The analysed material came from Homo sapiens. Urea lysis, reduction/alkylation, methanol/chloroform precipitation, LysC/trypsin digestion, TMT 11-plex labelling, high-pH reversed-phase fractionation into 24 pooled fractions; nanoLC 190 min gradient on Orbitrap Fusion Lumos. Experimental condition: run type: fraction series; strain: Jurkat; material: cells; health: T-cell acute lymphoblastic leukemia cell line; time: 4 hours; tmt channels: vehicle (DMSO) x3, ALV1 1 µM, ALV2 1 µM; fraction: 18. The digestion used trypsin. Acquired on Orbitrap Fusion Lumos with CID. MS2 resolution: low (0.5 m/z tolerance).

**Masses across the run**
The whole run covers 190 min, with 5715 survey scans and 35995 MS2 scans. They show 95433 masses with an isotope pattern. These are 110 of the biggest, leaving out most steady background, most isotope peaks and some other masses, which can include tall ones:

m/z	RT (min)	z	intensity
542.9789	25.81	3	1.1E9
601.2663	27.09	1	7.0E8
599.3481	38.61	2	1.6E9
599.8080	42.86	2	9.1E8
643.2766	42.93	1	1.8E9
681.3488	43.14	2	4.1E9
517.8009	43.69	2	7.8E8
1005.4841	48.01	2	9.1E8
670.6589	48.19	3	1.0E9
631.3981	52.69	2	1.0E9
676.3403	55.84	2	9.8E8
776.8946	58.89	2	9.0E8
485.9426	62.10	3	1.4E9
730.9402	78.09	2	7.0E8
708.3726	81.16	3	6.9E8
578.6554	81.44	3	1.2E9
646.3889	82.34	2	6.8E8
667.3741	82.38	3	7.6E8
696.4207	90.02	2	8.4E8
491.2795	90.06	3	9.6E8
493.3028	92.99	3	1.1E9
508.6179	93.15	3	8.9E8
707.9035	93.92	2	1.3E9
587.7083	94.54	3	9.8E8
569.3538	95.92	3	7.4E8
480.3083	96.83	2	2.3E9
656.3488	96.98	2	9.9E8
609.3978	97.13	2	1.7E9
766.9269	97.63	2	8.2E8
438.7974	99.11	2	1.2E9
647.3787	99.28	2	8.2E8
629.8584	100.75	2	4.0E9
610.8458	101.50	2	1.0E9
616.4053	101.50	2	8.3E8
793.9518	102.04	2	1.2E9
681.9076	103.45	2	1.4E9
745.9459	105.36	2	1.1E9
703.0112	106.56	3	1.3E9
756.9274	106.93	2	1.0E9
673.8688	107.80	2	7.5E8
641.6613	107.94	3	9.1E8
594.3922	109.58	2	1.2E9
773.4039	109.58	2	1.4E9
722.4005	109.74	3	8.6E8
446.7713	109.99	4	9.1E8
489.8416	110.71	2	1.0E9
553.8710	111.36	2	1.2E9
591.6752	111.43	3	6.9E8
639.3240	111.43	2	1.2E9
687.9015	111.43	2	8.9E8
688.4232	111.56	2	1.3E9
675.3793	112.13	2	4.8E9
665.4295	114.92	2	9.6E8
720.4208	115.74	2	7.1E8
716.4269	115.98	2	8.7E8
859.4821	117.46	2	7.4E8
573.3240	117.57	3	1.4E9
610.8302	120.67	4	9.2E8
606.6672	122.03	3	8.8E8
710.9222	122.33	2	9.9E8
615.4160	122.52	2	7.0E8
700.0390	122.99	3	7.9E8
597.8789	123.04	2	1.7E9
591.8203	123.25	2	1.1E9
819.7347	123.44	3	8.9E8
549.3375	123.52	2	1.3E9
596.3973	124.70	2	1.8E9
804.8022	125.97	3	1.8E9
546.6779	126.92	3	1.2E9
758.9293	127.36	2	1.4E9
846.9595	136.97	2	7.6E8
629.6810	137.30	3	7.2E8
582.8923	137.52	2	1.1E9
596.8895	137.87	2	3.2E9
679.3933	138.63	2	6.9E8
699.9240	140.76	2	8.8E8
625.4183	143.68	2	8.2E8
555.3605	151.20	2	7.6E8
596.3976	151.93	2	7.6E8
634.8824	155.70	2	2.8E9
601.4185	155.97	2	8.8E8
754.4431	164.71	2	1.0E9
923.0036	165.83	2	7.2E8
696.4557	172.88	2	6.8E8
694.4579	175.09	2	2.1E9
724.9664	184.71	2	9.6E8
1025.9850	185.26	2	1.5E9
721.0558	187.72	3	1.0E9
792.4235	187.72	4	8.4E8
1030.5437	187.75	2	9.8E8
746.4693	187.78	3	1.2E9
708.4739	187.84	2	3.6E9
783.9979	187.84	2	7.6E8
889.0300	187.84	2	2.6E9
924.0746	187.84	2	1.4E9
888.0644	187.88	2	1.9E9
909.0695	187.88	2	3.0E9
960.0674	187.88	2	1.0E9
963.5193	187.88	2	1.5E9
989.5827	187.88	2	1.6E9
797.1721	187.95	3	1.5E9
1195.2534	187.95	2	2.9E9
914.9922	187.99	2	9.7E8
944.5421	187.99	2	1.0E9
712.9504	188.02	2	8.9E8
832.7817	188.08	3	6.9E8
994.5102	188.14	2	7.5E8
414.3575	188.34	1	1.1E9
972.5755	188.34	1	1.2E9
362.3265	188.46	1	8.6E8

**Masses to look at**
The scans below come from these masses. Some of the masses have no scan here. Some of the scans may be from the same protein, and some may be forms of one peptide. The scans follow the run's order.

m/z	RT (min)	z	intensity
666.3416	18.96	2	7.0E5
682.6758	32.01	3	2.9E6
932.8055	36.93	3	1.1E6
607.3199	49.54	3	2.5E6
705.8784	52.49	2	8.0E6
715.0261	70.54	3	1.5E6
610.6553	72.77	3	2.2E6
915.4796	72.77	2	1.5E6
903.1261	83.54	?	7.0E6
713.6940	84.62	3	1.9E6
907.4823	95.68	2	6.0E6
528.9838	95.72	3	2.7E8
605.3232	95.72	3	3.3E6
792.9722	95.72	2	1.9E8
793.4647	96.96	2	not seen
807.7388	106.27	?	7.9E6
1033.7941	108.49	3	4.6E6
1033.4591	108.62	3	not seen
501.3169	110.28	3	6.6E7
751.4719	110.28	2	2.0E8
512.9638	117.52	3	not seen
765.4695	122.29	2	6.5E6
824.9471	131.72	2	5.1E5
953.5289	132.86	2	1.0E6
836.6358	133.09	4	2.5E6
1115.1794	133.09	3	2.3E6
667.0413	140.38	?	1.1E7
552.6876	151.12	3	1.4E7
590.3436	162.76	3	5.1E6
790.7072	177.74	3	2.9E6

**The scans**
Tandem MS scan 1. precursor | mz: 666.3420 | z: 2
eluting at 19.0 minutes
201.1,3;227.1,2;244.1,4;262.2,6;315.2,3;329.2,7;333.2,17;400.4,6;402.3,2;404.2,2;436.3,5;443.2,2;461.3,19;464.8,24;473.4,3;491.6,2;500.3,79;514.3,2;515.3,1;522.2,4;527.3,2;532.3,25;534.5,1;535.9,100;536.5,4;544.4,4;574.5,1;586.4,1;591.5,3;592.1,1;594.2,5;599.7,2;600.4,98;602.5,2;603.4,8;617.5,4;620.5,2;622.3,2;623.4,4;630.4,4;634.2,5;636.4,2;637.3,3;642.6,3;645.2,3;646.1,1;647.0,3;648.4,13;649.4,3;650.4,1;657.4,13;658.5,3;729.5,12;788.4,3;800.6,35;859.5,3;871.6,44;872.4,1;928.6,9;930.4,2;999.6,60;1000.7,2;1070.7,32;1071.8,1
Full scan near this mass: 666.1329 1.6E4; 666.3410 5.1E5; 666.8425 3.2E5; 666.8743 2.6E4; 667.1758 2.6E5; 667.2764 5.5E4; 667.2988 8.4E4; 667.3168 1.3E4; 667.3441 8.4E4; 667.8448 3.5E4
Ranked matches:
- [+229.1629]-TAAANAAAGAAEN, probability 99%
Protein: Secretory carrier-associated membrane protein 3 (SCAMP3, O14828)
Interpreted peaks: 244.1 is y2-H2O | 262.2 is y2 | 315.2 is y3-H2O | 333.2 is y3 | 402.3 is b2 | 404.2 is y4 | 443.2 is y5-H2O | 461.3 is y5 | 473.4 is b3 | 532.3 is y6 | 544.4 is b4 | 603.4 is y7 | 630.4 is a5 | 658.5 is b5 | 729.5 is b6 | 788.4 is y9 | 800.6 is b7 | 859.5 is y10 | 871.6 is b8 | 872.4 is b8 M+1 | 928.6 is b9 | 999.6 is b10 | 1000.7 is b10 M+1 | 1070.7 is b11 | 1071.8 is b11 M+1

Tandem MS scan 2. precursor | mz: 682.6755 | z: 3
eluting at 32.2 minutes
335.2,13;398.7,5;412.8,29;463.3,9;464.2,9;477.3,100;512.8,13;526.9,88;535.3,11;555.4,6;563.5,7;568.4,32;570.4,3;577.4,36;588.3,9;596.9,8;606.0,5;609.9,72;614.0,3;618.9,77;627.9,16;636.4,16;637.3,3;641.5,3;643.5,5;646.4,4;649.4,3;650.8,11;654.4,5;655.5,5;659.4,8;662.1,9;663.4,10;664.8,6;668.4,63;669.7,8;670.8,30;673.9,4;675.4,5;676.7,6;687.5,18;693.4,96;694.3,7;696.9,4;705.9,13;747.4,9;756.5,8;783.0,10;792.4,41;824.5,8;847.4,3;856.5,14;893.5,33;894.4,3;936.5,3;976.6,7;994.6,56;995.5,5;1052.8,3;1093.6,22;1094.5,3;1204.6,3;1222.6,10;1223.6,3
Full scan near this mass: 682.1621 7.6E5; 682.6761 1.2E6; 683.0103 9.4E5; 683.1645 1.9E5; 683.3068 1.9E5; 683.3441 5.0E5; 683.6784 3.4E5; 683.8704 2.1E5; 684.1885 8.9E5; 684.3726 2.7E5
Ranked matches:
- [+229.1629]-EQTVHEVTTVGTAEC[+57.0215]R, probability 99%
Protein: FIGNL1-interacting regulator of recombination and mitosis (FIRRM, Q9NSG2)
Interpreted peaks: 335.2 is y2 | 412.8 is b5++ | 464.2 is y3 | 477.3 is b6++ | 526.9 is b7++ | 535.3 is y4 | 568.4 is b8-H2O++ | 570.4 is b3-H2O | 577.4 is b8++ | 588.3 is b3 | 618.9 is b9-H2O++ | 627.9 is b9++ | 636.4 is y5 | 637.3 is y5 M+1 | 659.4 is a4 | 668.4 is b10-H2O++ | 675.4 is y6-H2O | 687.5 is b4 | 693.4 is y6 | 694.3 is y6 M+1 | 696.9 is b11-H2O++ | 705.9 is b11++ | 747.4 is b12-H2O++ | 756.5 is b12++ | 783.0 is b13-H2O++ | 792.4 is y7 | 824.5 is b5 | 856.5 is b14++ | 893.5 is y8 | 894.4 is y8 M+1 | 994.6 is y9 | 995.5 is y9 M+1 | 1093.6 is y10 | 1094.5 is y10 M+1 | 1204.6 is y11-H2O | 1222.6 is y11 | 1223.6 is y11 M+1

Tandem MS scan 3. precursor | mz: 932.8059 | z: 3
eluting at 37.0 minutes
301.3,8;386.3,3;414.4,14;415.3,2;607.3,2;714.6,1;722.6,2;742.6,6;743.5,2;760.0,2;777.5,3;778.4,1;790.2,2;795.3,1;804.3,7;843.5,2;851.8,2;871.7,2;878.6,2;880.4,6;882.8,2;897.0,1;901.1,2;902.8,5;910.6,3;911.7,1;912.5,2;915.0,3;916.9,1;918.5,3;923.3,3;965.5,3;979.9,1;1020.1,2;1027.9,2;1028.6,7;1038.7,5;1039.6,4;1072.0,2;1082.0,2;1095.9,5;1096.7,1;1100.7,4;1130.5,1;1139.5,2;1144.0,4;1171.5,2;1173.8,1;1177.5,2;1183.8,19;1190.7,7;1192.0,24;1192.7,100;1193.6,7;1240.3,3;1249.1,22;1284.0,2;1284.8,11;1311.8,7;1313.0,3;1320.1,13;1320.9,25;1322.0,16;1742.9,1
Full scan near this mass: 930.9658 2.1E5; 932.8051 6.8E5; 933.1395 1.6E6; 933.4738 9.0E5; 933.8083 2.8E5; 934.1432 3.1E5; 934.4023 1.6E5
Ranked matches:
- [+229.1629]-ALPSGSPAQGPSGNRPQSTGLSC[+57.0215]QGR, probability 99%
Protein: PHD and RING finger domain-containing protein 1 (PHRF1, Q9P1Y6)
Interpreted peaks: 301.3 is b1 | 386.3 is a2 | 414.4 is b2 | 415.3 is b2 M+1 | 607.3 is y5 | 742.6 is b6 | 743.5 is b6 M+1 | 777.5 is y7 | 778.4 is y7 M+1 | 804.3 is b15++ | 851.8 is y16++ | 878.6 is y8 | 910.6 is b8 | 911.7 is b8 M+1 | 965.5 is y9 | 1027.9 is y20++ | 1038.7 is b9 | 1039.6 is b9 M+1 | 1144.0 is y23++ | 1183.8 is y24-NH3++ | 1190.7 is y11 | 1192.0 is y24++ | 1311.8 is b25++

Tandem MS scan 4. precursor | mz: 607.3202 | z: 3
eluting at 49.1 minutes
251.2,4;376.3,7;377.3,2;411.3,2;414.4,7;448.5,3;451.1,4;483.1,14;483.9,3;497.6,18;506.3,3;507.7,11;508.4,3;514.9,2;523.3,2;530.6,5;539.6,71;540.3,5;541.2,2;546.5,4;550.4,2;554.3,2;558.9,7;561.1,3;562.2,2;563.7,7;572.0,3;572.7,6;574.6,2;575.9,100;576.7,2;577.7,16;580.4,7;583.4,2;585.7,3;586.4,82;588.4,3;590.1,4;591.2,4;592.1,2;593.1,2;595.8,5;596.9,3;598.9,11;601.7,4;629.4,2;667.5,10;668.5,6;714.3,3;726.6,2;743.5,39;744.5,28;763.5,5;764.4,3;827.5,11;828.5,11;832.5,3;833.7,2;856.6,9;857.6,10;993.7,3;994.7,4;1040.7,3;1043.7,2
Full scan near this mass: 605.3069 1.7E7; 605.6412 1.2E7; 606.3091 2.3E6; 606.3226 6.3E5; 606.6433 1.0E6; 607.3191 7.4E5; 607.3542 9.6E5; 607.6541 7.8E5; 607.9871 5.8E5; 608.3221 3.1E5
Ranked matches:
- [+229.1629]-GIVEDIHC[+57.0215]GSM[+15.9949]K[+229.1629], probability 99%
Protein: SWI/SNF-related matrix-associated actin-dependent regulator of chromatin subfamily A member 2 (SMARCA2, P51531)
Interpreted peaks: 376.3 is y1 | 377.3 is y1 M+1 | 483.1 is y6++ | 497.6 is b7++ | 523.3 is y2 | 539.6 is y7++ | 577.7 is b8++ | 667.5 is y4 | 743.5 is b5 | 827.5 is y5 | 856.6 is b6 | 993.7 is b7

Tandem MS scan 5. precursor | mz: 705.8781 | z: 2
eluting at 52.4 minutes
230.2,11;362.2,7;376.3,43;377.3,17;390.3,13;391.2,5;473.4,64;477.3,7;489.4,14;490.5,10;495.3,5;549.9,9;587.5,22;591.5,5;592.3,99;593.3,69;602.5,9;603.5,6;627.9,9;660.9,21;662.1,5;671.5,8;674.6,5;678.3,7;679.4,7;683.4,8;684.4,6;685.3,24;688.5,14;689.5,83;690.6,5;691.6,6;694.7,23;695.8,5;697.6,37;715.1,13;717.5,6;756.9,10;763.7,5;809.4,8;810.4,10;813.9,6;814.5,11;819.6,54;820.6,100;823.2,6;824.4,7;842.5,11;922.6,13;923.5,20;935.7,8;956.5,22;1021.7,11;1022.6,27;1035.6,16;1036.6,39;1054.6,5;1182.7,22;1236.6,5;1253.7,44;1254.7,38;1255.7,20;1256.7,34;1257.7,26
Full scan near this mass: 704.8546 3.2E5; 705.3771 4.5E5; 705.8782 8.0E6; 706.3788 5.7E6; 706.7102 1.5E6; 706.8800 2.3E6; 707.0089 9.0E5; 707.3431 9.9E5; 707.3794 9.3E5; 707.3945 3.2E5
Ranked matches:
- [+229.1629]-C[+57.0215]SDGC[+57.0215]LIK[+229.1629], probability 98%
Protein: RNA ligase 1 (RLIG1, Q8N999)
Interpreted peaks: 362.2 is a1 | 376.3 is y1 | 390.3 is b1 | 391.2 is b1 M+1 | 477.3 is b2 | 489.4 is y2 | 592.3 is b3 | 602.5 is y3 | 809.4 is b5 | 819.6 is y5 | 922.6 is b6 | 1021.7 is y7 | 1035.6 is b7

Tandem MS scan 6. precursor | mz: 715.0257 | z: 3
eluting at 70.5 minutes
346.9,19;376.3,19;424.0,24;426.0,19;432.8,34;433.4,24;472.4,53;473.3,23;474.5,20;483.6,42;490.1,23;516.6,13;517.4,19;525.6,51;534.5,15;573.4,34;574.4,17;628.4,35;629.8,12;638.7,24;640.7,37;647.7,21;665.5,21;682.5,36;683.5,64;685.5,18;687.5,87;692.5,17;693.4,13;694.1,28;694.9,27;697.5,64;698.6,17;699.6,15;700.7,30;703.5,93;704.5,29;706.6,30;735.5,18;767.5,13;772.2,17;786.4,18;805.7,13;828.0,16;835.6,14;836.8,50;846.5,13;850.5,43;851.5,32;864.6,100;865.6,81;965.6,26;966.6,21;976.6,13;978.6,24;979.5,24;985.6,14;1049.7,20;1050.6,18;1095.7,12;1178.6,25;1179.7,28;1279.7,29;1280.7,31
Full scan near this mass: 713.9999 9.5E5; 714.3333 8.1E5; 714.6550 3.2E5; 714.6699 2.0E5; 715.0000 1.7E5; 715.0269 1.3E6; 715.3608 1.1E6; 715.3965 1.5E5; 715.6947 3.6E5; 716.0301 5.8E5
Ranked matches:
- [+229.1629]-LSSW[+31.9898]DQAETPGHTPSLR, probability 85%
Protein: Splicing factor 3B subunit 1 (SF3B1, O75533)
Interpreted peaks: 424.0 is y8-H2O++ | 432.8 is y8++ | 472.4 is y4 | 483.6 is y9++ | 517.4 is b3 | 573.4 is y5 | 574.4 is y5 M+1 | 640.7 is b9++ | 647.7 is y12++ | 692.5 is y6-H2O | 735.5 is b4 | 767.5 is y7 | 836.8 is b13++ | 846.5 is y8-H2O | 850.5 is b5 | 864.6 is y8 | 965.6 is y9 | 978.6 is b6 | 1049.7 is b7 | 1178.6 is b8 | 1279.7 is b9

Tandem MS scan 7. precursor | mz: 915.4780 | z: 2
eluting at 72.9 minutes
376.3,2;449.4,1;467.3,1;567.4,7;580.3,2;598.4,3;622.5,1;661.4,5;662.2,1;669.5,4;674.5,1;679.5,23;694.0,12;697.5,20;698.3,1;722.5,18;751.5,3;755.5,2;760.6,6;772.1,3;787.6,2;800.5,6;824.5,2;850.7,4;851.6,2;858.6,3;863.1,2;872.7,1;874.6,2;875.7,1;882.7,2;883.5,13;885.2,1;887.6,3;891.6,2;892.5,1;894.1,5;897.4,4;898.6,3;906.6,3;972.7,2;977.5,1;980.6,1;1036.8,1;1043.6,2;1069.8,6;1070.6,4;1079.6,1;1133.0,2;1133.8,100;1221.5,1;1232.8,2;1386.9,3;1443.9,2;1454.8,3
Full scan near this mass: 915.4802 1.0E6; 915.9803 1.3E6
Ranked matches:
- TEGVGPGVPGEVEM[+15.9949]VK[+229.1629], probability 99%
Protein: Mitogen-activated protein kinase 3 (MAPK3, P27361)
Interpreted peaks: 376.3 is y1 | 567.4 is y8++ | 580.3 is b7-H2O | 598.4 is b7 | 622.5 is y3 | 669.5 is a8 | 679.5 is b8-H2O | 694.0 is y11++ | 697.5 is b8 | 698.3 is b8 M+1 | 722.5 is y12++ | 751.5 is y4 | 772.1 is y13++ | 800.5 is y14++ | 850.7 is y5 | 906.6 is precursor-H2O++ | 980.6 is b11 | 1133.8 is y8 | 1386.9 is y11 | 1443.9 is y12 | 1454.8 is b15

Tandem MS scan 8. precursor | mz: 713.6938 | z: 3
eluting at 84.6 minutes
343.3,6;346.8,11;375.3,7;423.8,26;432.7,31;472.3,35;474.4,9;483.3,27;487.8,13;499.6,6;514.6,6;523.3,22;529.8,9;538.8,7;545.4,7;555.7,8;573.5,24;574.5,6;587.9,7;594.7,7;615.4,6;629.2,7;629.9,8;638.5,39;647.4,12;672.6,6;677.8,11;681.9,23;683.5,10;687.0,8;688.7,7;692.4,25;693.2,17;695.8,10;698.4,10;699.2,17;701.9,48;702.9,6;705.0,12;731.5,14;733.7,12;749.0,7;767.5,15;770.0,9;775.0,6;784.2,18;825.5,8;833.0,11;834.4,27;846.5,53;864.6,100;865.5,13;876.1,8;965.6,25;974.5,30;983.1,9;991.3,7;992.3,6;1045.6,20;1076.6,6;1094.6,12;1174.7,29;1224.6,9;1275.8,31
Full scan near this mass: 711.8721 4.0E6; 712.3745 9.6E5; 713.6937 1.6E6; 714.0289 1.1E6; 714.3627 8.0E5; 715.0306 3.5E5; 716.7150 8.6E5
Ranked matches:
- [+229.1629]-LSS[+27.9949]WDQAETPGHTPSLR, probability 45%
- [+229.1629]-LS[+27.9949]SWDQAETPGHTPSLR, probability 45%
These differ only in where the modification sits.
Protein: Splicing factor 3B subunit 1 (SF3B1, O75533)
Interpreted peaks, assuming the first: 343.3 is b1 | 375.3 is y3 | 423.8 is y8-H2O++ or b5++ | 432.7 is y8++ | 472.3 is y4 | 474.4 is y9-H2O++ | 483.3 is y9++ | 538.8 is y10-H2O++ | 545.4 is b3 | 573.5 is y5 | 587.9 is b8++ | 638.5 is b9++ | 647.4 is y12++ | 687.0 is b10++ | 705.0 is y13++ | 731.5 is b4 | 767.5 is y7 | 775.0 is b12-H2O++ | 784.2 is b12++ | 825.5 is b13-H2O++ | 834.4 is b13++ | 846.5 is b5 | 864.6 is y8 | 865.5 is y8 M+1 | 965.6 is y9 | 974.5 is b6 | 983.1 is b16++ | 1045.6 is b7 | 1076.6 is y10-H2O | 1094.6 is y10 | 1174.7 is b8 | 1275.8 is b9

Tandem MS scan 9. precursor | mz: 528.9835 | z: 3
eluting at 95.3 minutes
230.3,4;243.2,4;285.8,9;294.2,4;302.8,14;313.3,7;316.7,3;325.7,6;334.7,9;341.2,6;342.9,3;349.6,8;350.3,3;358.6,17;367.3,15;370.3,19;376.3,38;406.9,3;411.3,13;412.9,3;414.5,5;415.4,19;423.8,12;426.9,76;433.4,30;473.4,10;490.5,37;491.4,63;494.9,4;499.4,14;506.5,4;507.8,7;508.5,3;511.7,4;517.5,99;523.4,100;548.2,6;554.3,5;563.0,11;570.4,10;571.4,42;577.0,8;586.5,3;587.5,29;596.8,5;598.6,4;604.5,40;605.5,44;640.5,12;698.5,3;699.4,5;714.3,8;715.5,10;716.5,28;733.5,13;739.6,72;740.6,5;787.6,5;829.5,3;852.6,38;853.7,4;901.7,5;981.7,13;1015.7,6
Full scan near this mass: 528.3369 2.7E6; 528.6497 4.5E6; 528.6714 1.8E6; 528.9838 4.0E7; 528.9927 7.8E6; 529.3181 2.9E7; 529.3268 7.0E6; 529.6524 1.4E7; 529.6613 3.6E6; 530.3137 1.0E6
Ranked matches:
- [+229.1629]-EVLPALENNK[+229.1629], probability 99%
Protein: Prefoldin subunit 2 (PFDN2, Q9UHV9)
Interpreted peaks: 302.8 is y3++ | 367.3 is y4++ | 370.3 is b5++ | 376.3 is y1 | 423.8 is y5++ | 426.9 is b6++ | 473.4 is y2-NH3 | 490.5 is y2 | 491.4 is b7++ | 507.8 is y7++ | 523.4 is precursor-H2O+++ | 571.4 is b3 | 586.5 is y3-H2O | 587.5 is y3-NH3 | 604.5 is y3 | 605.5 is b9++ | 640.5 is a4 | 715.5 is y4-H2O | 716.5 is y4-NH3 | 733.5 is y4 | 739.6 is b5 | 740.6 is b5 M+1 | 829.5 is y5-NH3 | 852.6 is b6 | 853.7 is b6 M+1 | 981.7 is b7

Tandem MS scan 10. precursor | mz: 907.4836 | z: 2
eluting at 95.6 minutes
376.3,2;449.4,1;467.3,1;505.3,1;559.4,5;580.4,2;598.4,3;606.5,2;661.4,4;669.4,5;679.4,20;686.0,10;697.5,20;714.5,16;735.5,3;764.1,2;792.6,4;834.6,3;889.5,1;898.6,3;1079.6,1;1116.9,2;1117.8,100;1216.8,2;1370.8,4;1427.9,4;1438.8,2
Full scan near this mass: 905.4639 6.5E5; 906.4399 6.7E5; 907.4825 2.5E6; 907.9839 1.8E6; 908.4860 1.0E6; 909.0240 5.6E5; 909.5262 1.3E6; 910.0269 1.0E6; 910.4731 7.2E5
Against scan 7, this peptide measures about 15.99 Da lighter. Shared peaks include that scan's b7, b8 and y1. Moved by the same mass: scan 7's b15 to 1438.8, y3 to 606.5, y4 to 735.5, y5 to 834.6, y8 to 1117.8.
Ranked matches:
- TEGVGPGVPGEVEMVK[+229.1629], probability 99%
Protein: Mitogen-activated protein kinase 3 (MAPK3, P27361)
Interpreted peaks: 376.3 is y1 | 559.4 is y8++ | 580.4 is b7-H2O | 598.4 is b7 | 606.5 is y3 | 669.4 is a8 | 679.4 is b8-H2O | 686.0 is y11++ | 697.5 is b8 | 714.5 is y12++ | 735.5 is y4 | 792.6 is y14++ | 834.6 is y5 | 898.6 is precursor-H2O++ | 1079.6 is b12 | 1117.8 is y8 | 1216.8 is y9 | 1370.8 is y11 | 1427.9 is y12 | 1438.8 is b15

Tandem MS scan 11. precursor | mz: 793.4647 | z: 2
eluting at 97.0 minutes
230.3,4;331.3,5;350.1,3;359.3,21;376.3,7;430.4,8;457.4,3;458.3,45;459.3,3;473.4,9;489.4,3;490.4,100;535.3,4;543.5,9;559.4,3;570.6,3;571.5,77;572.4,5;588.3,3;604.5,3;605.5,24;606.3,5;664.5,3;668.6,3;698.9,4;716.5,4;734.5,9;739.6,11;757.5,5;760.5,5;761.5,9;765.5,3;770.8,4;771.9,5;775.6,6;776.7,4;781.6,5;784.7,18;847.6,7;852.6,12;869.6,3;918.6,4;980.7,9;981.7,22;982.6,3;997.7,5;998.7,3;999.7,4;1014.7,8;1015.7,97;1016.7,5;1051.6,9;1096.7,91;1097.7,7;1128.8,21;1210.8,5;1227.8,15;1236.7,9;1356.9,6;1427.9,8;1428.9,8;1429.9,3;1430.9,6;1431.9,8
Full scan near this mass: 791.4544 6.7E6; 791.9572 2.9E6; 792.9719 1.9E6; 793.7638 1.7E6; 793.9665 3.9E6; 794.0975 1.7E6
Against scan 9, this peptide measures about 0.99 Da heavier. The peaks in common include that scan's b3, b5, b6, b7, y1 and y2.
Ranked matches:
- [+229.1629]-EVLPALEN[+0.9840]NK[+229.1629], probability 99%
Protein: Prefoldin subunit 2 (PFDN2, Q9UHV9)
Interpreted peaks: 331.3 is a1 | 359.3 is b1 | 376.3 is y1 | 430.4 is a2 | 458.3 is b2 | 459.3 is b2 M+1 | 473.4 is y2-NH3 | 490.4 is y2 | 543.5 is a3 | 571.5 is b3 | 572.4 is b3 M+1 | 588.3 is y3-NH3 | 605.5 is y3 | 606.3 is y3 M+1 | 668.6 is b4 | 716.5 is y4-H2O | 734.5 is y4 | 739.6 is b5 | 784.7 is precursor-H2O++ | 847.6 is y5 | 852.6 is b6 | 918.6 is y6 | 981.7 is b7 | 982.6 is b7 M+1 | 997.7 is y7-H2O | 1015.7 is y7 | 1016.7 is y7 M+1 | 1096.7 is b8 | 1097.7 is b8 M+1 | 1128.8 is y8 | 1227.8 is y9

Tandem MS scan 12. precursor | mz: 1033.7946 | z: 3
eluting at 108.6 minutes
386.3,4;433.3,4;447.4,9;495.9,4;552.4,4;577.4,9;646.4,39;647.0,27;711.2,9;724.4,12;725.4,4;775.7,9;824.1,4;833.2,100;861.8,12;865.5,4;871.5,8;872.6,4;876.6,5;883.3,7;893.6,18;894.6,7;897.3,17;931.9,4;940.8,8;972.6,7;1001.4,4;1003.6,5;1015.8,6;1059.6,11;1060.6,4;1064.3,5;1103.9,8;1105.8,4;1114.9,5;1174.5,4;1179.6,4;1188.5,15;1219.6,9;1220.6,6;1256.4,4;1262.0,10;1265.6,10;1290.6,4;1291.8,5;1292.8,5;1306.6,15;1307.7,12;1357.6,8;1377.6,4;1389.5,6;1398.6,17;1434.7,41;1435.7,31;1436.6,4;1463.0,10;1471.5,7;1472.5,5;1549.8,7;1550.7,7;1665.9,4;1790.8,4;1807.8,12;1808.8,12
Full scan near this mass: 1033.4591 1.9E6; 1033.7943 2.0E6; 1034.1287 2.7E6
Ranked matches:
- [+229.1629]-RPSPPEPWDEEDGASC[+57.0215]STFFGSEER with an M+1 precursor, probability 99%
Protein: PHD and RING finger domain-containing protein 1 (PHRF1, Q9P1Y6)
Interpreted peaks: 386.3 is b1 | 433.3 is y3 | 447.4 is b6++ | 495.9 is b7++ | 552.4 is b3-H2O | 577.4 is y5 | 646.4 is b9++ | 711.2 is b10++ | 724.4 is y6 | 725.4 is y6 M+1 | 775.7 is y14++ or b11++ | 824.1 is b12-H2O++ | 833.2 is b12++ | 861.8 is b13++ | 871.5 is y7 | 872.6 is y7 M+1 | 876.6 is b6-NH3 | 893.6 is b6 | 894.6 is b6 M+1 | 897.3 is b14++ | 940.8 is b15++ | 972.6 is y8 | 1059.6 is y9 | 1060.6 is y9 M+1 | 1064.3 is b17++ | 1103.9 is y19++ | 1114.9 is b18++ | 1188.5 is b19++ | 1219.6 is y10 | 1220.6 is y10 M+1 | 1262.0 is b20++ | 1291.8 is b9 | 1292.8 is b9 M+1 | 1306.6 is y11 | 1307.7 is y11 M+1 | 1377.6 is y12 | 1398.6 is b23++ | 1434.7 is y13 | 1435.7 is y13 M+1 | 1463.0 is b24++ | 1790.8 is y16-NH3 | 1807.8 is y16 | 1808.8 is y16 M+1

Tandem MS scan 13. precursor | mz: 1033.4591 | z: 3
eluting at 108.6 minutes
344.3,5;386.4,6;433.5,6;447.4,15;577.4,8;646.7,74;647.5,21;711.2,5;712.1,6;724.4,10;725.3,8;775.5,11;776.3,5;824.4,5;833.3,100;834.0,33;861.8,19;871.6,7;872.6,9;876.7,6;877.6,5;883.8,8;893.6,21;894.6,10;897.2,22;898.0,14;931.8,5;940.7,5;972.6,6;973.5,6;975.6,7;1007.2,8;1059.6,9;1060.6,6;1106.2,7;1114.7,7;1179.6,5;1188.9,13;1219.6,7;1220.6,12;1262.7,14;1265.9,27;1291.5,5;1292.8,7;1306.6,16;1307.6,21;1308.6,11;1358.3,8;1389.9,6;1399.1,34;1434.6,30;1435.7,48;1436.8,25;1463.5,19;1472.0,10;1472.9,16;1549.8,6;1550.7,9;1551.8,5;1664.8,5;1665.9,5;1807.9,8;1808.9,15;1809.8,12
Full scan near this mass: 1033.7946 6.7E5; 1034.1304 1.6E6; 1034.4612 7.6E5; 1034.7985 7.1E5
Ranked matches:
- [+229.1629]-RPSPPEPWDEEDGASC[+57.0215]STFFGSEER, probability 99%
Protein: PHD and RING finger domain-containing protein 1 (PHRF1, Q9P1Y6)
Interpreted peaks: 386.4 is b1 | 447.4 is b6++ | 577.4 is y5 | 646.7 is b9++ | 711.2 is b10++ | 724.4 is y6 | 775.5 is y14++ or b11++ | 833.3 is b12++ | 861.8 is b13++ | 871.6 is y7 | 876.7 is b6-NH3 | 893.6 is b6 | 894.6 is b6 M+1 | 897.2 is b14++ | 940.7 is b15++ | 1059.6 is y9 | 1060.6 is y9 M+1 | 1114.7 is b18++ | 1219.6 is y10 | 1306.6 is y11 | 1434.6 is y13 | 1664.8 is b12 | 1665.9 is b12 M+1 | 1807.9 is y16

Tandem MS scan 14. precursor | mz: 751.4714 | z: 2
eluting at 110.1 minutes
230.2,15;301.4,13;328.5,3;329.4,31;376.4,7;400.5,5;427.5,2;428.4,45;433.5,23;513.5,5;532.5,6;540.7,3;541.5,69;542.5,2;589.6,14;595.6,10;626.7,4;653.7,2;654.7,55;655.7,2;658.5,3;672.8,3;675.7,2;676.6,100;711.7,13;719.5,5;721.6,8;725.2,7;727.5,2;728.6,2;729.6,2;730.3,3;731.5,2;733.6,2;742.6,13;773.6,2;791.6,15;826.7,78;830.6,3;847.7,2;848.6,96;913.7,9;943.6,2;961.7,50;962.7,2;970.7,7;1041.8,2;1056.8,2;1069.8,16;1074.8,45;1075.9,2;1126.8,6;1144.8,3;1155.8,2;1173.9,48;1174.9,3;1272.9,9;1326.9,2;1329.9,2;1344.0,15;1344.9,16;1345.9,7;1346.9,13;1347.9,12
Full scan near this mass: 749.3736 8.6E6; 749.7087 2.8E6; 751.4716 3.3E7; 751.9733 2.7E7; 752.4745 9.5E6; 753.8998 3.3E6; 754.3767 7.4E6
Ranked matches:
- [+229.1629]-VVLIGDSGVGK[+229.1629], probability 99%
Protein: Ras-related protein Rab-11B (RAB11B, Q15907) (or a close relative)
Interpreted peaks: 301.4 is a1 | 329.4 is b1 | 376.4 is y1 | 400.5 is a2 | 428.4 is b2 | 433.5 is y2 | 513.5 is a3 | 532.5 is y3 | 541.5 is b3 | 542.5 is b3 M+1 | 589.6 is y4 | 626.7 is a4 | 654.7 is b4 | 655.7 is b4 M+1 | 658.5 is y5-H2O | 676.6 is y5 | 711.7 is b5 | 742.6 is precursor-H2O++ | 773.6 is y6-H2O | 791.6 is y6 | 826.7 is b6 | 830.6 is y7-H2O | 848.6 is y7 | 913.7 is b7 | 961.7 is y8 | 962.7 is y8 M+1 | 970.7 is b8 | 1041.8 is a9 | 1056.8 is y9-H2O | 1069.8 is b9 | 1074.8 is y9 | 1075.9 is y9 M+1 | 1126.8 is b10 | 1155.8 is y10-H2O | 1173.9 is y10 | 1174.9 is y10 M+1

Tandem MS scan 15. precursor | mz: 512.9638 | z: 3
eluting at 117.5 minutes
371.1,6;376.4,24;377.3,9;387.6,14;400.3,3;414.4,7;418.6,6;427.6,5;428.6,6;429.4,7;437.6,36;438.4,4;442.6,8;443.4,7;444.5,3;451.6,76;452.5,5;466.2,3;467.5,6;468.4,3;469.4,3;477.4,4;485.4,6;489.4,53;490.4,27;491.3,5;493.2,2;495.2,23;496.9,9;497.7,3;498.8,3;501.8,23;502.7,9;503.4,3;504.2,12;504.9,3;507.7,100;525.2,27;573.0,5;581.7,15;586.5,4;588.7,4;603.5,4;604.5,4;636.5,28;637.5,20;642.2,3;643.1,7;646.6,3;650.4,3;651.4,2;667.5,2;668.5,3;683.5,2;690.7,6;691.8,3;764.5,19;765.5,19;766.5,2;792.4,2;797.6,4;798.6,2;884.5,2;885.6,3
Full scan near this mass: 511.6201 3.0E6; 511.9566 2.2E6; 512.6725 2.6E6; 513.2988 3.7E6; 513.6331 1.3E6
Ranked matches:
- [+229.1629]-C[+57.0215]LFNHFLK[+229.1629], probability 95%
Protein: RNA ligase 1 (RLIG1, Q8N999)
Interpreted peaks: 376.4 is y1 | 387.6 is y4++ | 451.6 is b5++ | 489.4 is y2 | 525.2 is b6++ | 581.7 is b7++ | 636.5 is y3 | 650.4 is b3 | 764.5 is b4

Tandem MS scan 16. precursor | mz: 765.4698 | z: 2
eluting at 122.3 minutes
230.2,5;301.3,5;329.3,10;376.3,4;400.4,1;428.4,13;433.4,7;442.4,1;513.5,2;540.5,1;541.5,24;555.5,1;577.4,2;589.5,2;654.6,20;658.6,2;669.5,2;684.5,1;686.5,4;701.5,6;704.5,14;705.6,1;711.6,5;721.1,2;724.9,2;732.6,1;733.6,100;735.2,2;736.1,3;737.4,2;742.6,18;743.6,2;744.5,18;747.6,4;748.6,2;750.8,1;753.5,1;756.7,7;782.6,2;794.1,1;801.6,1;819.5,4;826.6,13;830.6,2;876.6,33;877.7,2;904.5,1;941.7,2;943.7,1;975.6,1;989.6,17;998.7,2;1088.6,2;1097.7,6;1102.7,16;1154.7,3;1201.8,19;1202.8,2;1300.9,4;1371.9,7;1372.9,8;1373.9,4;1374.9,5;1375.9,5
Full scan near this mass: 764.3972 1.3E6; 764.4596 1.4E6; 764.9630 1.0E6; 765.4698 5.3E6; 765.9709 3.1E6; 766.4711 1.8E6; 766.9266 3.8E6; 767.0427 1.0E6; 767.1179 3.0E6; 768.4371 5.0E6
Against scan 14, the neutral mass is about 28.00 Da heavier. Shared peaks include that scan's b2, b3, b4, b5, b6, y1, y2 and y4. Shifted by that mass: that scan's b7 to 941.7, b8 to 998.7, b9 to 1097.7, b10 to 1154.7, y5 to 704.5.
Ranked matches:
- [+229.1629]-VVLIGDS[+27.9949]GVGK[+229.1629], probability 90%
Protein: Ras-related protein Rab-11B (RAB11B, Q15907) (or a close relative)
Interpreted peaks: 301.3 is a1 | 329.3 is b1 | 376.3 is y1 | 428.4 is b2 | 433.4 is y2 | 541.5 is b3 | 589.5 is y4 | 654.6 is b4 | 686.5 is y5-H2O | 704.5 is y5 | 705.6 is y5 M+1 | 711.6 is b5 | 756.7 is precursor-H2O++ | 819.5 is y6 | 826.6 is b6 | 876.6 is y7 | 877.7 is y7 M+1 | 941.7 is b7 | 989.6 is y8 | 998.7 is b8 | 1097.7 is b9 | 1102.7 is y9 | 1154.7 is b10 | 1201.8 is y10 | 1202.8 is y10 M+1

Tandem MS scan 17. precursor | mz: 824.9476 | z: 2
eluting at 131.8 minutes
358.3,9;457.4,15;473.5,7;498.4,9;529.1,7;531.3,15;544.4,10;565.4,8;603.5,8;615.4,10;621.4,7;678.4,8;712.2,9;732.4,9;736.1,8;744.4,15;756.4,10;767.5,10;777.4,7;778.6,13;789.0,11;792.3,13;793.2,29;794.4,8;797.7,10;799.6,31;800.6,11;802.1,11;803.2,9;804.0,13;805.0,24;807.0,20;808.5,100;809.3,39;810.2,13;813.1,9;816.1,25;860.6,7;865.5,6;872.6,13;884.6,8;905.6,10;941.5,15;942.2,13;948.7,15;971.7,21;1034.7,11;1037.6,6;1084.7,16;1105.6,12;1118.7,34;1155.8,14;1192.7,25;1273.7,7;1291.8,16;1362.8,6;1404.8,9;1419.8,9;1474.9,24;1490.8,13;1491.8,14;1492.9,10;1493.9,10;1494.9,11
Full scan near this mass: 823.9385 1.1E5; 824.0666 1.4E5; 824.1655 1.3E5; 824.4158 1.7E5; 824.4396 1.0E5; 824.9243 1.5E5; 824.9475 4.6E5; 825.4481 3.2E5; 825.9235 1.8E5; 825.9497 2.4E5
Ranked matches:
- [+229.1629]-GAVSAEQVIAGFN[+0.9840]R, probability 95%
Protein: Prefoldin subunit 2 (PFDN2, Q9UHV9)
Interpreted peaks: 358.3 is b2 | 457.4 is b3 | 544.4 is b4 | 565.4 is y5 | 615.4 is b5 | 678.4 is y6 | 744.4 is b6 | 777.4 is y7 | 816.1 is precursor-H2O++ | 872.6 is b7 | 905.6 is y8 | 971.7 is b8 | 1034.7 is y9 | 1084.7 is b9 | 1105.6 is y10 | 1155.8 is b10 | 1192.7 is y11 | 1273.7 is y12-H2O | 1291.8 is y12 | 1362.8 is y13 | 1474.9 is b13

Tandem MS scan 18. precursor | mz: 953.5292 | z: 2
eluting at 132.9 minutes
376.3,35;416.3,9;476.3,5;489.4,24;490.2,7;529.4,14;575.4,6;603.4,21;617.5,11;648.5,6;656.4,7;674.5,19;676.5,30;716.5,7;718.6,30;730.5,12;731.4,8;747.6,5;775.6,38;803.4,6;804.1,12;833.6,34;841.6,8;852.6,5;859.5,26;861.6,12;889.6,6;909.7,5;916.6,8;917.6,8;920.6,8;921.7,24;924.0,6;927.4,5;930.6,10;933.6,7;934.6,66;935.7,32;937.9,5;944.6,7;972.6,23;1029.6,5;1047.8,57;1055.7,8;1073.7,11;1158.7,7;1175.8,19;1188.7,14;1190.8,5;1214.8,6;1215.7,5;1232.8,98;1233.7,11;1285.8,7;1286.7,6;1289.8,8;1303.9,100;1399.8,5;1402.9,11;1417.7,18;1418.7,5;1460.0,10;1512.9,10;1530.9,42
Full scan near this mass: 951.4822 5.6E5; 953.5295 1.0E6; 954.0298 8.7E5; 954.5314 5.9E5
Ranked matches:
- LADFGVAGQLTDTQIK[+229.1629], probability 99%
Protein: Serine/threonine-protein kinase 26 (STK26, Q9P289) (or a close relative)
Interpreted peaks: 376.3 is y1 | 476.3 is a5 | 489.4 is y2 | 490.2 is y2 M+1 | 575.4 is a6 | 603.4 is b6 | 617.5 is y3 | 656.4 is b7-H2O | 674.5 is b7 | 718.6 is y4 | 730.5 is y12++ | 804.1 is y13++ | 833.6 is y5 | 841.6 is b9-H2O | 852.6 is y14-H2O++ | 859.5 is b9 | 861.6 is y14++ | 916.6 is y6-H2O | 934.6 is y6 | 935.7 is y6 M+1 | 972.6 is b10 | 1047.8 is y7 | 1055.7 is b11-H2O | 1073.7 is b11 | 1158.7 is y8-NH3 | 1175.8 is y8 | 1188.7 is b12 | 1214.8 is y9-H2O | 1232.8 is y9 | 1233.7 is y9 M+1 | 1285.8 is y10-H2O | 1289.8 is b13 | 1303.9 is y10 | 1399.8 is b14-H2O | 1402.9 is y11 | 1417.7 is b14 | 1418.7 is b14 M+1 | 1460.0 is y12 | 1512.9 is b15-H2O | 1530.9 is b15

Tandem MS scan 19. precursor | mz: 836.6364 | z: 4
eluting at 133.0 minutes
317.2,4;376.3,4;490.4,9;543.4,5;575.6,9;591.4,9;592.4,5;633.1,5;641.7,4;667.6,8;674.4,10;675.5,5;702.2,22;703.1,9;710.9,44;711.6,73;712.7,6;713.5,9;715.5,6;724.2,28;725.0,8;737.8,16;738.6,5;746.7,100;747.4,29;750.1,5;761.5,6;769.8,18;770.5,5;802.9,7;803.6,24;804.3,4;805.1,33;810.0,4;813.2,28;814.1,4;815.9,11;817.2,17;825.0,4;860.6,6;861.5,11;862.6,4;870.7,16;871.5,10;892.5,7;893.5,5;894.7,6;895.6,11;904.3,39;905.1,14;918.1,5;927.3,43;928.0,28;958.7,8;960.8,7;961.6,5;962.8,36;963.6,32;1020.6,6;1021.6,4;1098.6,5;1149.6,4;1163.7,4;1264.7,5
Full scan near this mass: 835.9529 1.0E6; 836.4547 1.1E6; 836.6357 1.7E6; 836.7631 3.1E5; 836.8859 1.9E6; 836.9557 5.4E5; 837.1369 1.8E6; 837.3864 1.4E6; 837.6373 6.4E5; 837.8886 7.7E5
Ranked matches:
- [+229.1629]-SPEMSMQEDC[+57.0215]ISDIAPMQTDEQTNK[+229.1629], probability 99%
Protein: Protein O-GlcNAcase (OGA, O60502)
Interpreted peaks: 317.2 is b1 | 376.3 is y1 | 490.4 is y2 | 543.4 is b3 | 591.4 is y3 | 674.4 is b4 | 675.5 is b4 M+1 | 710.9 is y10++ | 746.7 is y11++ | 761.5 is b5 | 802.9 is y12++ | 813.2 is b12++ | 860.6 is y13++ | 861.5 is b13-H2O++ | 870.7 is b13++ | 892.5 is b6 | 893.5 is b6 M+1 | 904.3 is y14++ | 927.3 is b14++ | 960.8 is y15++ | 962.8 is b15++ | 1020.6 is b7 | 1021.6 is b7 M+1 | 1149.6 is b8 | 1264.7 is b9

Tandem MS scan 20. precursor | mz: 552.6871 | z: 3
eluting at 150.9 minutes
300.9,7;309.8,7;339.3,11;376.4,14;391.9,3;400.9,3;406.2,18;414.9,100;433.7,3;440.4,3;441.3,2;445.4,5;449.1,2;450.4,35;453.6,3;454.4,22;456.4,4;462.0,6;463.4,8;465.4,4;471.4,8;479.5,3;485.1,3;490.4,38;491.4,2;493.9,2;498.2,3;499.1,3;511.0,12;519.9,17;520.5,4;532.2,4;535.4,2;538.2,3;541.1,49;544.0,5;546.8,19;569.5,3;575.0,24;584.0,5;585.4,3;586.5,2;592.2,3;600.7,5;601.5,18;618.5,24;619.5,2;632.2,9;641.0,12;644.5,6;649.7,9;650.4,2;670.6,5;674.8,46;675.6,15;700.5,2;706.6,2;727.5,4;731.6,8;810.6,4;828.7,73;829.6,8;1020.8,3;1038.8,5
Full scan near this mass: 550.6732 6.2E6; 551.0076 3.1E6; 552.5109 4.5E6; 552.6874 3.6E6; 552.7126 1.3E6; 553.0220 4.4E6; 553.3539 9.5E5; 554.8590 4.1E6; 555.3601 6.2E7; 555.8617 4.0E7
Ranked matches:
- [+229.1629]-ILLTGTPLQNK[+229.1629], probability 50%
- [+229.1629]-LLLTGTPLQNK[+229.1629], probability 50%
The sequence fits with Ile and with Leu.
Protein: SWI/SNF-related matrix-associated actin-dependent regulator of chromatin subfamily A member 2 (SMARCA2, P51531) (or a close relative)
Interpreted peaks, assuming the first: 309.8 is y3++ | 376.4 is y1 | 414.9 is y5++ or b6++ | 454.4 is b7-H2O++ | 456.4 is b2 | 463.4 is b7++ | 465.4 is y6++ | 490.4 is y2 | 491.4 is y2 M+1 | 493.9 is y7++ | 511.0 is b8-H2O++ | 519.9 is b8++ | 546.8 is precursor-H2O+++ | 569.5 is b3 | 575.0 is b9-H2O++ | 584.0 is b9++ | 618.5 is y3 | 619.5 is y3 M+1 | 632.2 is b10-H2O++ | 641.0 is b10++ | 670.6 is b4 | 727.5 is b5 | 731.6 is y4 | 828.7 is y5 or b6 | 1020.8 is b8-H2O | 1038.8 is b8

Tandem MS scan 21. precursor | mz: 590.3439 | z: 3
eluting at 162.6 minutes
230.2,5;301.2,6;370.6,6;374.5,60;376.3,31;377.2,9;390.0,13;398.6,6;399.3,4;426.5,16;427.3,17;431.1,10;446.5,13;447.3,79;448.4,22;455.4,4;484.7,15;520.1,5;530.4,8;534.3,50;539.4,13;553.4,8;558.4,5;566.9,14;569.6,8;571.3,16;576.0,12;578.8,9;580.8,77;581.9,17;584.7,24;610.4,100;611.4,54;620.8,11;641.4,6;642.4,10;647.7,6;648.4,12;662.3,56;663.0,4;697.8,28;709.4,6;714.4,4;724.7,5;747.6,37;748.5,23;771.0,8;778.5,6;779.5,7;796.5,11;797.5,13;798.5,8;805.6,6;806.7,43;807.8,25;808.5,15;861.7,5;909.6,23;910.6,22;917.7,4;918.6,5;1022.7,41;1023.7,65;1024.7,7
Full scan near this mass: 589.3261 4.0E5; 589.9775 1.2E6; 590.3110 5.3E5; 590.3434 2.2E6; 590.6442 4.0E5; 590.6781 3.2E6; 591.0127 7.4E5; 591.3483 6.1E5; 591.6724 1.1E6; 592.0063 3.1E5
Ranked matches:
- [+229.1629]-FFANSLLHYAK[+229.1629], probability 99%
Protein: FIGNL1-interacting regulator of recombination and mitosis (FIRRM, Q9NSG2)
Interpreted peaks: 374.5 is y4++ | 376.3 is y1 | 390.0 is b5-H2O++ | 431.1 is y5++ | 446.5 is b6-H2O++ | 447.3 is y2 | 448.4 is y2 M+1 | 455.4 is b6++ | 580.8 is b8++ | 584.7 is precursor-H2O+++ | 610.4 is y3 | 662.3 is b9++ | 697.8 is b10++ | 709.4 is b4 | 747.6 is y4 | 748.5 is y4 M+1 | 778.5 is b5-H2O | 779.5 is b5-NH3 | 796.5 is b5 | 909.6 is b6 | 1022.7 is b7

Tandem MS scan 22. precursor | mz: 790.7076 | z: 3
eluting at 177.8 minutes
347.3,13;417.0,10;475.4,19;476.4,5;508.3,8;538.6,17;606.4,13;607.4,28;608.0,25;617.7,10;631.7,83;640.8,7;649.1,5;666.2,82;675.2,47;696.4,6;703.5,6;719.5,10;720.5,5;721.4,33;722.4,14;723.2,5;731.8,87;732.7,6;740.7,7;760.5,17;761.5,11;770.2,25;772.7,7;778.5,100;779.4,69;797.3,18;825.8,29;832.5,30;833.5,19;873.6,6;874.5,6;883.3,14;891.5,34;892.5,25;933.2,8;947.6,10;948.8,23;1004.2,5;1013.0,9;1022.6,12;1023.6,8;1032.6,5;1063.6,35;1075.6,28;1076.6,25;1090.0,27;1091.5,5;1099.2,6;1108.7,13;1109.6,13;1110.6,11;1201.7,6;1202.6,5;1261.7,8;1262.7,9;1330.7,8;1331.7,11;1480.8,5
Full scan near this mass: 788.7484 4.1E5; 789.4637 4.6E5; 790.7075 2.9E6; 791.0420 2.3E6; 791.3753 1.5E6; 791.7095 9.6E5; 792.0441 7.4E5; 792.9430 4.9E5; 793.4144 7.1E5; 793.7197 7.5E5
Ranked matches:
- [+229.1629]-YDPNIDQWSMLGDMQTAR, probability 99%
Protein: Kelch-like protein 12 (KLHL12, Q53G59)
Interpreted peaks: 347.3 is y3 | 417.0 is b5++ | 475.4 is y4 | 476.4 is y4 M+1 | 508.3 is b2 | 538.6 is b7++ | 606.4 is y5 | 666.2 is b9-H2O++ | 675.2 is b9++ | 719.5 is b4 | 720.5 is b4 M+1 | 721.4 is y6 | 722.4 is y6 M+1 | 740.7 is b10++ | 760.5 is y7-H2O | 761.5 is y7-H2O M+1 | 770.2 is y13++ | 778.5 is y7 | 797.3 is b11++ | 832.5 is b5 | 833.5 is b5 M+1 | 873.6 is y8-H2O | 883.3 is y15++ or b13++ | 891.5 is y8 | 892.5 is y8 M+1 | 947.6 is b6 | 948.8 is b14++ | 1022.6 is y9 | 1023.6 is y9 M+1 | 1075.6 is b7 | 1091.5 is y10-H2O | 1109.6 is y10 | 1110.6 is y10 M+1 | 1261.7 is b8 | 1330.7 is b9-H2O | 1331.7 is b9-NH3

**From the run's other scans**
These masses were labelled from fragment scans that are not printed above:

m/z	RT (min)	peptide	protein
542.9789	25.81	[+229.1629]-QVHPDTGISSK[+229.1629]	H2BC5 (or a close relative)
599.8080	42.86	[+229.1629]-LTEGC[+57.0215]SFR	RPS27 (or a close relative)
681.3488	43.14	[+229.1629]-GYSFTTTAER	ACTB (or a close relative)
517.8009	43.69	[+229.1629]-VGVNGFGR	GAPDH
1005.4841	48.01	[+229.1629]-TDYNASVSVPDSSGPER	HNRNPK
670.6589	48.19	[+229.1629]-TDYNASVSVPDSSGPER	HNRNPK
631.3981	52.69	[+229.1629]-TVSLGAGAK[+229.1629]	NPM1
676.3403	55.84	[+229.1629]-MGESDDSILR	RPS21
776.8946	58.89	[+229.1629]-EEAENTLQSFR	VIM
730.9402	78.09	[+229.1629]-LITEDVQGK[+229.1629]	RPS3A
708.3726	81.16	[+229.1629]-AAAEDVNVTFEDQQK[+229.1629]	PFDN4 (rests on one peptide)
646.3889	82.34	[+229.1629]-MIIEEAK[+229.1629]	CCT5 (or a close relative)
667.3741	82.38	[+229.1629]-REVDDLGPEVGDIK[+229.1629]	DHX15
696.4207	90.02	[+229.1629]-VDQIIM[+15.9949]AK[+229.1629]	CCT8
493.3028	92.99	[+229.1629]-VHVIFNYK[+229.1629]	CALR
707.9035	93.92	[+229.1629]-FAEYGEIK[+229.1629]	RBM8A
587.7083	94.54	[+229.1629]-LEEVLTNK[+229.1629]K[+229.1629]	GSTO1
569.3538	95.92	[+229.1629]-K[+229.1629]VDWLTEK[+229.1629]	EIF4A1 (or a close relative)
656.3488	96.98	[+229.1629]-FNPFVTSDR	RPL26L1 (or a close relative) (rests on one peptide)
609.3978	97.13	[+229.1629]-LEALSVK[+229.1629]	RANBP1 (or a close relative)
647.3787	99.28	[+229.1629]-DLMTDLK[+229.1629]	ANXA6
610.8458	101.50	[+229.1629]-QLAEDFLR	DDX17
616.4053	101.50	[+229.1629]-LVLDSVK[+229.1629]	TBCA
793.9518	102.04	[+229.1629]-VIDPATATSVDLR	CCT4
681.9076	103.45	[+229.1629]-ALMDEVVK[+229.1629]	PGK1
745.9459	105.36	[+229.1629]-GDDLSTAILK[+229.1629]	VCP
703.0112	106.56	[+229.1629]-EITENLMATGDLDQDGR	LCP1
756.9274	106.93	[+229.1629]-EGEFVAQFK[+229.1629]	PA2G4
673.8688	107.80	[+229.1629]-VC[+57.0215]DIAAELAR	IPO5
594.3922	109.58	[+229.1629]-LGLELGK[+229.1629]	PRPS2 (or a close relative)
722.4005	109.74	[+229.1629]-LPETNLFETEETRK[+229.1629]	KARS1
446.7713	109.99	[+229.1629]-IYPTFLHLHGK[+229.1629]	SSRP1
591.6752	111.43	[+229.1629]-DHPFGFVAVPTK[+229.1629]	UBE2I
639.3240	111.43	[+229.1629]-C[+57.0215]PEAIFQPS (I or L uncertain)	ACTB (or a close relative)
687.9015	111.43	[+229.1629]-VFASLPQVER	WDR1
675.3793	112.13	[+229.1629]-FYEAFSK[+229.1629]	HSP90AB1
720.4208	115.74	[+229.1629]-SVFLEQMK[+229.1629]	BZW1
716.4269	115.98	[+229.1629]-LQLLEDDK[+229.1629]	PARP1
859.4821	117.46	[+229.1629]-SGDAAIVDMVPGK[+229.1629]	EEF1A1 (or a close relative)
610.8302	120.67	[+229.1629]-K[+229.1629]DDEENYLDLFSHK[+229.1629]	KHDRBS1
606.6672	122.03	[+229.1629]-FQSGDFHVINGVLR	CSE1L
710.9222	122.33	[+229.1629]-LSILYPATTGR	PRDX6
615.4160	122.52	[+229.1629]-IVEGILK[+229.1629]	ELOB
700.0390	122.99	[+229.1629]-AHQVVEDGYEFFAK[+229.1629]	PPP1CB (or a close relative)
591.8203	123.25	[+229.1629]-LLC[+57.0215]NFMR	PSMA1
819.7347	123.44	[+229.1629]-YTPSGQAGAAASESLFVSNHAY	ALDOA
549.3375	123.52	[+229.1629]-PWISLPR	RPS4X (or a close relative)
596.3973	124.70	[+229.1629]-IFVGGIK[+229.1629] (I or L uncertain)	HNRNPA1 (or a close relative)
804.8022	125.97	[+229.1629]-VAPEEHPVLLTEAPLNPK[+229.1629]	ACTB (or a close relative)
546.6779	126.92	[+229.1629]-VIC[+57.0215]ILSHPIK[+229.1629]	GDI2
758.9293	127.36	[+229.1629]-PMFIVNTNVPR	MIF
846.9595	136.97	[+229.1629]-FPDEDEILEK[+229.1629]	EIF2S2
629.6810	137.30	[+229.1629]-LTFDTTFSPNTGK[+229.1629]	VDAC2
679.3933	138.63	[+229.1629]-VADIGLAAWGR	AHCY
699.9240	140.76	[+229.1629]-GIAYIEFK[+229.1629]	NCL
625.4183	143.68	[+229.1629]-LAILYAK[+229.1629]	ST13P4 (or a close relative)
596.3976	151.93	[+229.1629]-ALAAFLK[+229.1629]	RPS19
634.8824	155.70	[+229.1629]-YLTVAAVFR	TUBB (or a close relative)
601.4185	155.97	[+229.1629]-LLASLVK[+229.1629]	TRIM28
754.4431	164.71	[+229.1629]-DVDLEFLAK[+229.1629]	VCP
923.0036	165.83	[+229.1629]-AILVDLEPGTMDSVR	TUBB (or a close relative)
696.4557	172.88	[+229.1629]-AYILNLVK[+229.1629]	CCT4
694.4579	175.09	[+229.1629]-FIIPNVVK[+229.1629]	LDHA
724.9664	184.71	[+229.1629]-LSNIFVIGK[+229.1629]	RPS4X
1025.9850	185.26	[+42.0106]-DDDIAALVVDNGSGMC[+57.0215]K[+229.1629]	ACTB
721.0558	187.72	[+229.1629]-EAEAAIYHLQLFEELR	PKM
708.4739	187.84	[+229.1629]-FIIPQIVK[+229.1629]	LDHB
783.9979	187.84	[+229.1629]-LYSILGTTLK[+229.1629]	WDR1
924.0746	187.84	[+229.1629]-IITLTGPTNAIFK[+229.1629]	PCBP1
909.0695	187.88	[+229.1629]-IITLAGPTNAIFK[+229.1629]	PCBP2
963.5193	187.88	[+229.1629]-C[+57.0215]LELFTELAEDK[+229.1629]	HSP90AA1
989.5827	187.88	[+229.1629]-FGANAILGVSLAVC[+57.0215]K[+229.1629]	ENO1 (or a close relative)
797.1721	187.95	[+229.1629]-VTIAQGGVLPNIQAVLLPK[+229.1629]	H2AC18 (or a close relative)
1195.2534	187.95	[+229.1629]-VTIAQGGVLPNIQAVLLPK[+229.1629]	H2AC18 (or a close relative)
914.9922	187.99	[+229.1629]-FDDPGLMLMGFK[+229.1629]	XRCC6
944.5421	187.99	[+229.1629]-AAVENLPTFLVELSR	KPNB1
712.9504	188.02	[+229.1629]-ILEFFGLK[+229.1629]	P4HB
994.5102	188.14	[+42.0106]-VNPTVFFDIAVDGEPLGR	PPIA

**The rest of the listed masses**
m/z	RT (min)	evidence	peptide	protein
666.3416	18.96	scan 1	[+229.1629]-TAAANAAAGAAEN	SCAMP3
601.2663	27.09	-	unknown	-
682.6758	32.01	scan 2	[+229.1629]-EQTVHEVTTVGTAEC[+57.0215]R	FIRRM
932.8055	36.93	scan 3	[+229.1629]-ALPSGSPAQGPSGNRPQSTGLSC[+57.0215]QGR	PHRF1
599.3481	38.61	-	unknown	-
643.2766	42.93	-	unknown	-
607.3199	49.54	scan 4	[+229.1629]-GIVEDIHC[+57.0215]GSM[+15.9949]K[+229.1629]	SMARCA2
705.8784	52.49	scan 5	[+229.1629]-C[+57.0215]SDGC[+57.0215]LIK[+229.1629]	RLIG1
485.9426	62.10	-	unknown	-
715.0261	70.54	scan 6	[+229.1629]-LSSW[+31.9898]DQAETPGHTPSLR	SF3B1
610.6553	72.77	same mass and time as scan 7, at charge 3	TEGVGPGVPGEVEM[+15.9949]VK[+229.1629]	MAPK3
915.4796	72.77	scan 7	TEGVGPGVPGEVEM[+15.9949]VK[+229.1629]	MAPK3
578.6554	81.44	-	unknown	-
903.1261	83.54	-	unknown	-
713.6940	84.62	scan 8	[+229.1629]-LSS[+27.9949]WDQAETPGHTPSLR (site uncertain)	SF3B1
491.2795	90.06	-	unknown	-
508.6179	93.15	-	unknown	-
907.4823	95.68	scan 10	TEGVGPGVPGEVEMVK[+229.1629]	MAPK3
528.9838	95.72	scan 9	[+229.1629]-EVLPALENNK[+229.1629]	PFDN2
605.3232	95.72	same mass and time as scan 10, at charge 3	TEGVGPGVPGEVEMVK[+229.1629]	MAPK3
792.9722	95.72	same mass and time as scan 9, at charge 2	[+229.1629]-EVLPALENNK[+229.1629]	PFDN2
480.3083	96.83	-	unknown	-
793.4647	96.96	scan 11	[+229.1629]-EVLPALEN[+0.9840]NK[+229.1629]	PFDN2
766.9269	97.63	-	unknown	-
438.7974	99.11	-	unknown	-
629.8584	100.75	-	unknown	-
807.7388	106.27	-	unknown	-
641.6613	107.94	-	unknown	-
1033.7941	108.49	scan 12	[+229.1629]-RPSPPEPWDEEDGASC[+57.0215]STFFGSEER with an M+1 precursor	PHRF1
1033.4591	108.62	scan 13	[+229.1629]-RPSPPEPWDEEDGASC[+57.0215]STFFGSEER	PHRF1
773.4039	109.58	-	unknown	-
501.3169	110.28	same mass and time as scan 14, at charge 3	[+229.1629]-VVLIGDSGVGK[+229.1629]	RAB11B (or a close relative)
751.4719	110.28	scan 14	[+229.1629]-VVLIGDSGVGK[+229.1629]	RAB11B (or a close relative)
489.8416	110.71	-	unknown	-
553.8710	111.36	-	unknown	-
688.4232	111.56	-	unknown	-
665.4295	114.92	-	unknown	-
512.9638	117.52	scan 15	[+229.1629]-C[+57.0215]LFNHFLK[+229.1629]	RLIG1
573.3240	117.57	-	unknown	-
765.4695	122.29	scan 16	[+229.1629]-VVLIGDS[+27.9949]GVGK[+229.1629]	RAB11B (or a close relative)
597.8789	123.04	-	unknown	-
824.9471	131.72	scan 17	[+229.1629]-GAVSAEQVIAGFN[+0.9840]R	PFDN2
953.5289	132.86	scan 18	LADFGVAGQLTDTQIK[+229.1629]	STK26 (or a close relative)
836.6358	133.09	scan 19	[+229.1629]-SPEMSMQEDC[+57.0215]ISDIAPMQTDEQTNK[+229.1629]	OGA
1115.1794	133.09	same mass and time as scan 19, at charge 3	[+229.1629]-SPEMSMQEDC[+57.0215]ISDIAPMQTDEQTNK[+229.1629]	OGA
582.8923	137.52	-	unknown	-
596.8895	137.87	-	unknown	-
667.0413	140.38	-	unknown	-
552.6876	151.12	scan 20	[+229.1629]-ILLTGTPLQNK[+229.1629] (I or L uncertain)	SMARCA2 (or a close relative)
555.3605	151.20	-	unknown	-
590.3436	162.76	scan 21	[+229.1629]-FFANSLLHYAK[+229.1629]	FIRRM
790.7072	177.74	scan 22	[+229.1629]-YDPNIDQWSMLGDMQTAR	KLHL12
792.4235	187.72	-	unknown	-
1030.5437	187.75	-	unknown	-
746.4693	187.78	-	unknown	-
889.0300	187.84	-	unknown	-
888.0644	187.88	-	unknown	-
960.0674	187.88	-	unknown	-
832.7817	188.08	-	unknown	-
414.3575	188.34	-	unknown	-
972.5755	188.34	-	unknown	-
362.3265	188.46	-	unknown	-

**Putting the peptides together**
- Scans 2 and 21: 2 peptides of FIGNL1-interacting regulator of recombination and mitosis (FIRRM, Q9NSG2). These scans cover residues 251-261 and 545-560 of its 853 residues.
- Scans 3, 12 and 13: 2 peptides of PHD and RING finger domain-containing protein 1 (PHRF1, Q9P1Y6). These scans cover residues 563-588 and 934-958 of its 1649 residues.
- Scans 4 and 20: 2 peptides of SWI/SNF-related matrix-associated actin-dependent regulator of chromatin subfamily A member 2 (SMARCA2, P51531). These scans cover residues 84-95 and 877-887 of its 1590 residues. 1 of the peptides could also come from a close relative.
- Scans 5 and 15: 2 peptides of RNA ligase 1 (RLIG1, Q8N999). These scans cover residues 256-263 and 302-309 of its 325 residues.
- Scans 9, 11 and 17: 2 peptides of Prefoldin subunit 2 (PFDN2, Q9UHV9). These scans cover residues 19-32 and 85-94 of its 154 residues.